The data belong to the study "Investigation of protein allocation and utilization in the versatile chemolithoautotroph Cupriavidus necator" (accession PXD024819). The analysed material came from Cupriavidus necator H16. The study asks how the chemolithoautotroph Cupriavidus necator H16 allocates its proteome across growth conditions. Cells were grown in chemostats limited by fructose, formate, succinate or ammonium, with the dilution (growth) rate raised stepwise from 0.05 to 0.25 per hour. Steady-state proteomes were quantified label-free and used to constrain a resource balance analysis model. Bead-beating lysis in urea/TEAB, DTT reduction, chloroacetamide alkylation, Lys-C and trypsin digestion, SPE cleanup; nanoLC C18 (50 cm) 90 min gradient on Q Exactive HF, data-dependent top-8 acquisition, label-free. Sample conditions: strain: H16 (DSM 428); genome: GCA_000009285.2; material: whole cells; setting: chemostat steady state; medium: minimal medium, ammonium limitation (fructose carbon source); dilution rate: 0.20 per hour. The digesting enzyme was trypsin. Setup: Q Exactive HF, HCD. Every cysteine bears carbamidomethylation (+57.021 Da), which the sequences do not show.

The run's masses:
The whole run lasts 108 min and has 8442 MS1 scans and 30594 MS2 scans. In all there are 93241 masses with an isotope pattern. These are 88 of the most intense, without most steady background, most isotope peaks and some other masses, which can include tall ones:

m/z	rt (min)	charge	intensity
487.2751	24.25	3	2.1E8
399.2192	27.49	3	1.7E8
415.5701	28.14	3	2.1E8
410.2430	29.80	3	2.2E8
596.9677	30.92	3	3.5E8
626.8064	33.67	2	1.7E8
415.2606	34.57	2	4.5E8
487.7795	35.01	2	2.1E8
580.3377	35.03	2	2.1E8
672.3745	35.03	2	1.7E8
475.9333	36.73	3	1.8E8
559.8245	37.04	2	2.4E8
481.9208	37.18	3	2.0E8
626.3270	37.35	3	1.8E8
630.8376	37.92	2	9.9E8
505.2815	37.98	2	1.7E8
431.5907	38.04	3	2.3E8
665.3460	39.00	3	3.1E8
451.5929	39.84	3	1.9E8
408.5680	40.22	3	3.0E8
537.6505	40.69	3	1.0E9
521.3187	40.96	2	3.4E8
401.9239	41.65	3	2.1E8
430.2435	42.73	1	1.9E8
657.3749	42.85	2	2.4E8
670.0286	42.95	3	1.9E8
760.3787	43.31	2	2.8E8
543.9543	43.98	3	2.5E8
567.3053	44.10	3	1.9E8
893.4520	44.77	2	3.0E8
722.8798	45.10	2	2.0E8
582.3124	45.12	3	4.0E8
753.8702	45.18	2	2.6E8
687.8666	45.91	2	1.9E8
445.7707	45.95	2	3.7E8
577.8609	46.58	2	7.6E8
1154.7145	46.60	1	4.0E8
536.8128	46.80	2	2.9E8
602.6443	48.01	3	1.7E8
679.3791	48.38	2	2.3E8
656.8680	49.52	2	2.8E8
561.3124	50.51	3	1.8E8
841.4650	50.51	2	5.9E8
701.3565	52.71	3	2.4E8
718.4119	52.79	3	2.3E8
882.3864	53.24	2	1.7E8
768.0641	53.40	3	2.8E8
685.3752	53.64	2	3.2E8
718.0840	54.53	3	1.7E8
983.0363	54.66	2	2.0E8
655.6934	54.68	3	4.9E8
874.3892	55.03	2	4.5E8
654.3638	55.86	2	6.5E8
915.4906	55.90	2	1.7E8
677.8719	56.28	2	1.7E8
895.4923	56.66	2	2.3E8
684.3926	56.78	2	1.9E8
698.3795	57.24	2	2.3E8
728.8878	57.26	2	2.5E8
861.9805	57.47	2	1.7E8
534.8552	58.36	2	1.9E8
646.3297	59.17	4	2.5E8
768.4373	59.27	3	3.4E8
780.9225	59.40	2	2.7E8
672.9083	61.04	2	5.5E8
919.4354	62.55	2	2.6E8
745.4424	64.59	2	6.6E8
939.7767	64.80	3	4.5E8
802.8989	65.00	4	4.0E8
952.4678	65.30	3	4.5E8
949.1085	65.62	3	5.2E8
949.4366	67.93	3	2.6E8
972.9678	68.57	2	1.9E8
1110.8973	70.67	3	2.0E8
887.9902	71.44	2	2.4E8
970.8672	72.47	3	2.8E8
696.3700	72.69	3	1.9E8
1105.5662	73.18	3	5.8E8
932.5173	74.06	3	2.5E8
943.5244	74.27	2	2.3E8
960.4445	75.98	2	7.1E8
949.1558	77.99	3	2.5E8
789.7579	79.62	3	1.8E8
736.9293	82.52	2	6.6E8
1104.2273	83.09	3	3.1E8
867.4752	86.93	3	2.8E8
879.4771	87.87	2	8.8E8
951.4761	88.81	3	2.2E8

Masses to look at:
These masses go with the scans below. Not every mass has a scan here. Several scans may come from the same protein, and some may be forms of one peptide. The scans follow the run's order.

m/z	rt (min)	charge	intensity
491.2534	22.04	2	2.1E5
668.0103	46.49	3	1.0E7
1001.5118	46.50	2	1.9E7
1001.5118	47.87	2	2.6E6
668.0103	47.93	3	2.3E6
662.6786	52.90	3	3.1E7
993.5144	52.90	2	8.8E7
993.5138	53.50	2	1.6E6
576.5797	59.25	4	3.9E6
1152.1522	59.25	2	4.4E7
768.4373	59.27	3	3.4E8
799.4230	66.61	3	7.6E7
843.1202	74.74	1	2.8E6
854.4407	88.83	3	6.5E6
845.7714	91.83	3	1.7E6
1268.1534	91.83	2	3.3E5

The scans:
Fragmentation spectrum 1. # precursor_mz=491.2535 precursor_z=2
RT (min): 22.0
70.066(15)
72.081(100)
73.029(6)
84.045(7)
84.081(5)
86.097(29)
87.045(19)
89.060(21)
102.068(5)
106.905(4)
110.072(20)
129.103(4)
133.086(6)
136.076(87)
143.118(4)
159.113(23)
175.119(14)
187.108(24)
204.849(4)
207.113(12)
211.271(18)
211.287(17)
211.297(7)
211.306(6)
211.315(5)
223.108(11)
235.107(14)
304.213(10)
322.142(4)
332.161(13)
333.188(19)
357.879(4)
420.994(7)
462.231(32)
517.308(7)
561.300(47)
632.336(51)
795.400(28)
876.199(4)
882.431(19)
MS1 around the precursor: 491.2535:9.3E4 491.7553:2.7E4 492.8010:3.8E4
Ions assigned:
- immonium V, 72.081
- immonium E-H2O, 84.045
- immonium Y, 136.076
- a2, 159.113
- y1, 175.119
- b2, 187.108
- int YA-CO, 207.113
- y4-NH3²⁺, 223.108
- int YA, 235.107
- int SYA, 322.142
- b3-H2O, 332.161
- y3, 333.188
- y4, 462.231
- y5, 561.300
- y6, 632.336
- y7, 795.400
- y8, 882.431
Best match: VSYAVESAR - 0.99
Protein: DNA-directed RNA polymerase subunit alpha (rpoA, Q0K645)

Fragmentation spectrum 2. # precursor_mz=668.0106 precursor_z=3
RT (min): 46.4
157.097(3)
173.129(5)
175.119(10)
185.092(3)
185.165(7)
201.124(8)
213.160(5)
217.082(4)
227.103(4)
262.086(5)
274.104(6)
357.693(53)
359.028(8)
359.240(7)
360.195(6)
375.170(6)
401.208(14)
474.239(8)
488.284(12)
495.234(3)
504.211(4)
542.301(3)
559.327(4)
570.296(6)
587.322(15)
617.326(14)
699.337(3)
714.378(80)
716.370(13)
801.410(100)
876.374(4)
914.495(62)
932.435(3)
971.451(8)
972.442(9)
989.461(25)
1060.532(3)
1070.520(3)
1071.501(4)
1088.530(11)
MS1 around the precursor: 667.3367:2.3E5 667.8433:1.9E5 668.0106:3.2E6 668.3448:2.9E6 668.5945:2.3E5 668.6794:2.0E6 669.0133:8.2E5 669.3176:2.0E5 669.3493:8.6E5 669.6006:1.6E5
Ions assigned:
- int GV, 157.097
- int IS-CO, 173.129
- y1, 175.119
- int SP, 185.092
- a2, 185.165
- int IS, 201.124
- b2, 213.160
- int TD, 217.082
- int PE, 227.103
- int M[Oxidation]N, 262.086
- int TDG, 274.104
- y6²⁺, 357.693
- y3, 359.240
- b3, 360.195
- int M[Oxidation]NI, 375.170
- y7²⁺, 401.208
- b4, 474.239
- y4, 488.284
- int M[Oxidation]NIE, 504.211
- a5, 559.327
- b5-NH3, 570.296
- b5, 587.322
- y5, 617.326
- b6-NH3, 699.337
- y6, 714.378
- b6, 716.370
- y7, 801.410
- y8, 914.495
- b8, 932.435
- b9-H2O, 971.451
- b9-NH3, 972.442
- b9, 989.461
- a10, 1060.532
- b10-H2O, 1070.520
- b10-NH3, 1071.501
- b10, 1088.530
Best match: LVM[Oxidation]NIETDGVISPEEAIR - 0.99
Protein: DNA-directed RNA polymerase subunit alpha (rpoA, Q0K645)

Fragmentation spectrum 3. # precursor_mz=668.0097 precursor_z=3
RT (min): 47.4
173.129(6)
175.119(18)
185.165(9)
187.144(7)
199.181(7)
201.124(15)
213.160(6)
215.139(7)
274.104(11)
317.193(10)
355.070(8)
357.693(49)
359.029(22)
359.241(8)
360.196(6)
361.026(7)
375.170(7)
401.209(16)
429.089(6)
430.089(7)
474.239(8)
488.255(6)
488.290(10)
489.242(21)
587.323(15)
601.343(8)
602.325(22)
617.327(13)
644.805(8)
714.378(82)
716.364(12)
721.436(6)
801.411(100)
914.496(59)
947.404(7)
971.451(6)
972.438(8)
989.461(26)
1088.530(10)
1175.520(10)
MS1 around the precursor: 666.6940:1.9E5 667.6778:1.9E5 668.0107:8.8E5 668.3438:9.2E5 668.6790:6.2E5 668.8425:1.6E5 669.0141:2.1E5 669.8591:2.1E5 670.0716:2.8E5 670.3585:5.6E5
Same precursor as scan 2. Shared peaks include scan 2's y1, y3, y5, y6, y6²⁺, y7, y7²⁺ and y8.
Ions assigned:
- int IS-CO, 173.129
- y1, 175.119
- a2, 185.165
- int IS, 201.124
- b2, 213.160
- int TDG, 274.104
- y6²⁺, 357.693
- y3, 359.241
- b3, 360.196
- int M[Oxidation]NI, 375.170
- y7²⁺, 401.209
- b4, 474.239
- b5, 587.323
- y5, 617.327
- y6, 714.378
- b6, 716.364
- y7, 801.411
- y8, 914.496
- b9-H2O, 971.451
- b9-NH3, 972.438
- b9, 989.461
- b10, 1088.530
Best match: LVM[Oxidation]NIETDGVISPEEAIR - 0.99
Protein: DNA-directed RNA polymerase subunit alpha (rpoA, Q0K645)

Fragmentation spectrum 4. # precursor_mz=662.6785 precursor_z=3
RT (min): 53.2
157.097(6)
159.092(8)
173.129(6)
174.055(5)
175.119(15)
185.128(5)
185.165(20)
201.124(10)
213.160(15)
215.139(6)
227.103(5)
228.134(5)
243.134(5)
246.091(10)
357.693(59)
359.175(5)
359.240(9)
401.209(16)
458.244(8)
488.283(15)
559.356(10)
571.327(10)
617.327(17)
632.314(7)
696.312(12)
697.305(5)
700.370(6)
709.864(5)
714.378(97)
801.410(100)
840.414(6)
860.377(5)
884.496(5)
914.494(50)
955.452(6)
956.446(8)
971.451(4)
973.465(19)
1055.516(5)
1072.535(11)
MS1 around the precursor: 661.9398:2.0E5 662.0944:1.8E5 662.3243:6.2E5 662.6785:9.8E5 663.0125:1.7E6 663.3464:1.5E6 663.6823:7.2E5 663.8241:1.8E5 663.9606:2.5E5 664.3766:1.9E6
Against scan 3, the neutral mass is about 15.99 Da lighter. Shared peaks include that scan's b2, y1, y3, y5, y6, y6²⁺, y7²⁺ and y8. Shifted by that mass: that scan's b4 to 458.244, b5 to 571.327, b6 to 700.370, b9 to 973.465, b10 to 1072.535.
Ions assigned:
- int GV, 157.097
- int IS-CO, 173.129
- y1, 175.119
- int AI, 185.128
- a2, 185.165
- int IS, 201.124
- b2, 213.160
- int IE-CO, 215.139
- int PE, 227.103
- int NI, 228.134
- int IE, 243.134
- int MN, 246.091
- y6²⁺, 357.693
- int MNI, 359.175
- y3, 359.240
- y7²⁺, 401.209
- b4, 458.244
- y4, 488.283
- b5, 571.327
- y5, 617.327
- b6, 700.370
- y6, 714.378
- b7, 801.410
- y8, 914.494
- b9-H2O, 955.452
- b9-NH3, 956.446
- b9, 973.465
- b10-NH3, 1055.516
- b10, 1072.535
Best match: LVMNIETDGVISPEEAIR - 0.99
Protein: DNA-directed RNA polymerase subunit alpha (rpoA, Q0K645)

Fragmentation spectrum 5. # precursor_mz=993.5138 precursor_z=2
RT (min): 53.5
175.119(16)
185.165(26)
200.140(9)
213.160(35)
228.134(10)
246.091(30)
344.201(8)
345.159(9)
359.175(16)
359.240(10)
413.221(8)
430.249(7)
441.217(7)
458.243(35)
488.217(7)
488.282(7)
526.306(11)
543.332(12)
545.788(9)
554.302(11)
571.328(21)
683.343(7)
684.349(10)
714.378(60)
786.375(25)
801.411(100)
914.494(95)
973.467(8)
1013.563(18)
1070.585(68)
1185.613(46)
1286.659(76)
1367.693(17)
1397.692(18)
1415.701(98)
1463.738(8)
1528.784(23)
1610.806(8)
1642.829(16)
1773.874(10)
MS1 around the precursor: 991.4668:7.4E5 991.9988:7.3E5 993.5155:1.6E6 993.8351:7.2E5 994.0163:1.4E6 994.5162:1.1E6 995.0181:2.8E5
The same neutral mass as scan 4, in a different charge state and at about the same time. Shared peaks include that scan's b5, b7, b9, y1, y3, y4, y6 and y8.
Ions assigned:
- y1, 175.119
- a2, 185.165
- int NI-CO, 200.140
- b2, 213.160
- int NI, 228.134
- int MN, 246.091
- b3, 344.201
- int VMN, 345.159
- int MNI, 359.175
- y3, 359.240
- a4, 430.249
- b4-NH3, 441.217
- b4, 458.243
- int MNIE, 488.217
- y4, 488.282
- a5, 543.332
- b5-NH3, 554.302
- b5, 571.328
- b6-NH3, 683.343
- y6, 714.378
- b7, 801.411
- y8, 914.494
- b9, 973.467
- y9, 1013.563
- y10, 1070.585
- b11, 1185.613
- y12, 1286.659
- y13-H2O, 1397.692
- y13, 1415.701
- y14, 1528.784
- y15, 1642.829
- y16, 1773.874
Best match: LVMNIETDGVISPEEAIR - 0.99
Protein: DNA-directed RNA polymerase subunit alpha (rpoA, Q0K645)

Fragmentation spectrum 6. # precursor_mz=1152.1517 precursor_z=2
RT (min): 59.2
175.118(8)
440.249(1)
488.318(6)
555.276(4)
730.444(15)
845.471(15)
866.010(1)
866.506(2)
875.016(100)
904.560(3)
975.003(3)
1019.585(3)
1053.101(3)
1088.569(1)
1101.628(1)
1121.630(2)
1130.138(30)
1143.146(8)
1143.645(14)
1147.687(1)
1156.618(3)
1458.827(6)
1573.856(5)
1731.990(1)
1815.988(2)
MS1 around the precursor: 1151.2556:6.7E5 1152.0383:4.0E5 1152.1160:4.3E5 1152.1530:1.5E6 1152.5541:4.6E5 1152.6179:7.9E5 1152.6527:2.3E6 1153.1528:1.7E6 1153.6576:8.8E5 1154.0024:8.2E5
Ions assigned:
- y1, 175.118
- b4, 440.249
- y4, 488.318
- b5, 555.276
- y6, 730.444
- y7, 845.471
- y15-H2O²⁺, 866.010
- y15-NH3²⁺, 866.506
- y15²⁺, 875.016
- y18²⁺, 1053.101
- y19²⁺, 1101.628
- precursor-H2O²⁺, 1143.146
- precursor-NH3²⁺, 1143.645
- b10, 1147.687
- y10, 1156.618
- b13, 1458.827
- b14, 1573.856
- y15-NH3, 1731.990
- b16, 1815.988
Best match: TPQIDPILLRPVDDLELTVR - 0.90
Protein: DNA-directed RNA polymerase subunit alpha (rpoA, Q0K645)

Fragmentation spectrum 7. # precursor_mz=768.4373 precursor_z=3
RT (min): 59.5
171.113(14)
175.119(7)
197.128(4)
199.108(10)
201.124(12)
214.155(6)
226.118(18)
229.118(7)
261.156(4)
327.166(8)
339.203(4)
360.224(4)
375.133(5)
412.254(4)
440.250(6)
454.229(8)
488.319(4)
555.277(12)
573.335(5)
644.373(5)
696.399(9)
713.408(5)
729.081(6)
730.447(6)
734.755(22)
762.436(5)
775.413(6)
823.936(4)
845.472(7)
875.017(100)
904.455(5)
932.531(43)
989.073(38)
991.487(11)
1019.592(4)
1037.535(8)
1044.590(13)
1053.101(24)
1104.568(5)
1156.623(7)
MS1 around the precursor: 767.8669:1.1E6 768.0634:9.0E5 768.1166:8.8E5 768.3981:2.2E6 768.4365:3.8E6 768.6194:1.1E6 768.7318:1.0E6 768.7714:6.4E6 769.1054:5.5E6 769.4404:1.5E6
Same neutral mass as scan 6, at another charge and at about the same time. Recurring here: scan 6's b5, y1, y4, y6, y7, y10, y15²⁺ and y18²⁺.
Ions assigned:
- a2, 171.113
- y1, 175.119
- int PV, 197.128
- b2, 199.108
- int TV, 201.124
- int PQ, 226.118
- int ID, 229.118
- b3, 327.166
- int PQI, 339.203
- a4, 412.254
- b4, 440.250
- int PQID, 454.229
- y4, 488.319
- b5, 555.277
- y12²⁺, 713.408
- y6, 730.447
- y19³⁺, 734.755
- precursor-H2O³⁺, 762.436
- y7, 845.472
- y15²⁺, 875.017
- y16²⁺, 932.531
- y17²⁺, 989.073
- y18-NH3²⁺, 1044.590
- y18²⁺, 1053.101
- y10, 1156.623
Best match: TPQIDPILLRPVDDLELTVR - 0.99
Protein: DNA-directed RNA polymerase subunit alpha (rpoA, Q0K645)

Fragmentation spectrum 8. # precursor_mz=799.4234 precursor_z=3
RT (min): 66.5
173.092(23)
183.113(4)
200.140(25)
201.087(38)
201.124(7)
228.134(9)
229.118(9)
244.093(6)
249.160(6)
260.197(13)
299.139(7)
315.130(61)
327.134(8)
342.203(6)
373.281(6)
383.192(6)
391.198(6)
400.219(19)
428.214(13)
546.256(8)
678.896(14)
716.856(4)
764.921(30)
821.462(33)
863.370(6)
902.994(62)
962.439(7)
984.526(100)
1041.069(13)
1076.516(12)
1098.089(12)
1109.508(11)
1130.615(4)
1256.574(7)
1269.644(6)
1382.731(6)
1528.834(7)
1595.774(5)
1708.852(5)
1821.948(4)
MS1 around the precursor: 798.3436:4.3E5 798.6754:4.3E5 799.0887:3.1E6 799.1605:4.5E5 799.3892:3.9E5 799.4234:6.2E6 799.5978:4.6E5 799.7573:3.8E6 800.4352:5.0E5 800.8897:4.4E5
Ions assigned:
- a2, 173.092
- int NI-CO, 200.140
- b2, 201.087
- int DL-CO, 201.124
- int NI, 228.134
- int DL, 229.118
- int EN, 244.093
- y2, 260.197
- int YY-CO, 299.139
- b3, 315.130
- int YY, 327.134
- int DLI, 342.203
- y3, 373.281
- int NIY, 391.198
- a4, 400.219
- b4, 428.214
- y11²⁺, 678.896
- y13²⁺, 764.921
- y14²⁺, 821.462
- y15²⁺, 902.994
- y16²⁺, 984.526
- y17²⁺, 1041.069
- y18²⁺, 1098.089
- y9, 1130.615
- y13, 1528.834
Best match: AENIYYIGDLIQRTENELLK with an M+1 precursor - 0.99
Protein: DNA-directed RNA polymerase subunit alpha (rpoA, Q0K645)

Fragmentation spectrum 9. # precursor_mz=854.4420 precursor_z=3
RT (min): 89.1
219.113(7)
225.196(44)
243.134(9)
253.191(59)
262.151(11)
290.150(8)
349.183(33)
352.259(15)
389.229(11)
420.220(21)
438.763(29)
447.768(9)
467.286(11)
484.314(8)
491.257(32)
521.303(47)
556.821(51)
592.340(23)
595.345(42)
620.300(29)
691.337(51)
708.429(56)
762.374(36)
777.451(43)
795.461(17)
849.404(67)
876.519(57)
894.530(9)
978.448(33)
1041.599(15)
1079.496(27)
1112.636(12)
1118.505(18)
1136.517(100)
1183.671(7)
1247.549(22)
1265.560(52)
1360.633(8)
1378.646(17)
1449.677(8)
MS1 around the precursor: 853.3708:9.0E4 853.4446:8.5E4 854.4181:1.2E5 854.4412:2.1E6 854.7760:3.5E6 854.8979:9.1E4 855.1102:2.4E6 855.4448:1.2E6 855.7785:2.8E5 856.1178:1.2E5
Ions assigned:
- int FA, 219.113
- a2, 225.196
- int LE, 243.134
- b2, 253.191
- y2, 262.151
- int FAA, 290.150
- y3, 349.183
- b3, 352.259
- y4, 420.220
- b4, 467.286
- y5, 491.257
- b5, 595.345
- y6, 620.300
- y7, 691.337
- b6, 708.429
- y8, 762.374
- b7-H2O, 777.451
- b7, 795.461
- y9, 849.404
- b8-H2O, 876.519
- b8, 894.530
- y10, 978.448
- b9, 1041.599
- y11, 1079.496
- b10, 1112.636
- y12-H2O, 1118.505
- y12, 1136.517
- b11, 1183.671
- y13-H2O, 1247.549
- y13, 1265.560
- y14-H2O, 1360.633
- y14, 1378.646
- y15, 1449.677
Best match: [Delta:H(2)C(2)]-ILVDQLSVFAALEGTESAAEAASSR - 0.75
Protein: DNA-directed RNA polymerase subunit alpha (rpoA, Q0K645), if the peptide is right

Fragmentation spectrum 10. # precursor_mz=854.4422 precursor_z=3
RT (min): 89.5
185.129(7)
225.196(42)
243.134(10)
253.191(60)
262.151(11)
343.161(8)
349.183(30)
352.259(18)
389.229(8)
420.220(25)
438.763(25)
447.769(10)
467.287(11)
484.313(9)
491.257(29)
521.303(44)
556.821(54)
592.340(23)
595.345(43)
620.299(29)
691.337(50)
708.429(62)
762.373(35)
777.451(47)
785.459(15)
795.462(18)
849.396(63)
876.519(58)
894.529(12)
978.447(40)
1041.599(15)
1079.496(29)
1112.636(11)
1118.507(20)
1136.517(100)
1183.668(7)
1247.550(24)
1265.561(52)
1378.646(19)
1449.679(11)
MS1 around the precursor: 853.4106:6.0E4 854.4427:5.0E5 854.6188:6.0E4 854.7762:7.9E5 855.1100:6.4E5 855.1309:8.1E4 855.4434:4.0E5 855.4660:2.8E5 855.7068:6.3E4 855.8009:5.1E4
Ions assigned:
- int AL, 185.129
- a2, 225.196
- int LE, 243.134
- b2, 253.191
- y2, 262.151
- int VDQ, 343.161
- y3, 349.183
- b3, 352.259
- y4, 420.220
- b4, 467.287
- y5, 491.257
- b5, 595.345
- y6, 620.299
- y7, 691.337
- b6, 708.429
- y8, 762.373
- b7-H2O, 777.451
- b7, 795.462
- b8-H2O, 876.519
- b8, 894.529
- y10, 978.447
- b9, 1041.599
- y11, 1079.496
- b10, 1112.636
- y12-H2O, 1118.507
- y12, 1136.517
- b11, 1183.668
- y13-H2O, 1247.550
- y13, 1265.561
- y14, 1378.646
- y15, 1449.679
Best match: [Delta:H(2)C(2)]-ILVDQLSVFAALEGTESAAEAASSR - 0.75
Protein: DNA-directed RNA polymerase subunit alpha (rpoA, Q0K645), if the peptide is right

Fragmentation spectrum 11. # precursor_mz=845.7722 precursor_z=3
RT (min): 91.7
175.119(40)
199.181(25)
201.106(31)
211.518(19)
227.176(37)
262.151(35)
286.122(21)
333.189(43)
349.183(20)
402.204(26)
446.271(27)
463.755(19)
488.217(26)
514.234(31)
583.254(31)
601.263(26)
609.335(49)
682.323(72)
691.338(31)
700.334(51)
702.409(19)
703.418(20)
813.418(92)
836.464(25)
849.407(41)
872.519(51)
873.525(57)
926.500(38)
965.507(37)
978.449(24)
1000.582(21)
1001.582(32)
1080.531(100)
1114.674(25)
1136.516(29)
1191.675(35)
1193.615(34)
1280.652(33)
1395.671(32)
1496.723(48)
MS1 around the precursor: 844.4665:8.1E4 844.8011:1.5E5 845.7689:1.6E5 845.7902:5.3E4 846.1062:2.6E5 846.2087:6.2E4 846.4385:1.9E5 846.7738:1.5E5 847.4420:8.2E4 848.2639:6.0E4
Ions assigned:
- y1, 175.119
- a2, 199.181
- b2, 227.176
- y2, 262.151
- y3, 349.183
- y7, 691.338
- y9, 849.407
- y10, 978.449
- y12, 1136.516
Best match: ILVDQLSVFAALEGTESAAEAASSR - 0.90
Protein: DNA-directed RNA polymerase subunit alpha (rpoA, Q0K645)

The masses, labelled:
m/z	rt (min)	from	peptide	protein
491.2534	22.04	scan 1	VSYAVESAR	rpoA
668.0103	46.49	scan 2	LVM[Oxidation]NIETDGVISPEEAIR	rpoA
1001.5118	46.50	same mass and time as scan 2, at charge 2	LVM[Oxidation]NIETDGVISPEEAIR	rpoA
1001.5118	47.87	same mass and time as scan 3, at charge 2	LVM[Oxidation]NIETDGVISPEEAIR	rpoA
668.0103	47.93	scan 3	LVM[Oxidation]NIETDGVISPEEAIR	rpoA
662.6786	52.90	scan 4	LVMNIETDGVISPEEAIR	rpoA
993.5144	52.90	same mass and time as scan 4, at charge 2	LVMNIETDGVISPEEAIR	rpoA
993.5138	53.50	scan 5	LVMNIETDGVISPEEAIR	rpoA
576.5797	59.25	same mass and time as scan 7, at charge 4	TPQIDPILLRPVDDLELTVR	rpoA
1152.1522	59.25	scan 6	TPQIDPILLRPVDDLELTVR	rpoA
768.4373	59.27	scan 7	TPQIDPILLRPVDDLELTVR	rpoA
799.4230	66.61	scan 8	AENIYYIGDLIQRTENELLK with an M+1 precursor	rpoA
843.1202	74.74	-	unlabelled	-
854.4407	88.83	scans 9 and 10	[Delta:H(2)C(2)]-ILVDQLSVFAALEGTESAAEAASSR (uncertain)	rpoA, if the peptide is right
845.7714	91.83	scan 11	ILVDQLSVFAALEGTESAAEAASSR	rpoA
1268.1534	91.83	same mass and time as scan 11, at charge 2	ILVDQLSVFAALEGTESAAEAASSR	rpoA

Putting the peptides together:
- Scans 1, 2, 3, 4, 5, 6, 7, 8 and 11: 5 peptides of DNA-directed RNA polymerase subunit alpha (rpoA, Q0K645). These scans cover residues 179-187, 197-214, 219-263 and 270-289 of its 326 residues. Scans 9 and 10 may belong here too.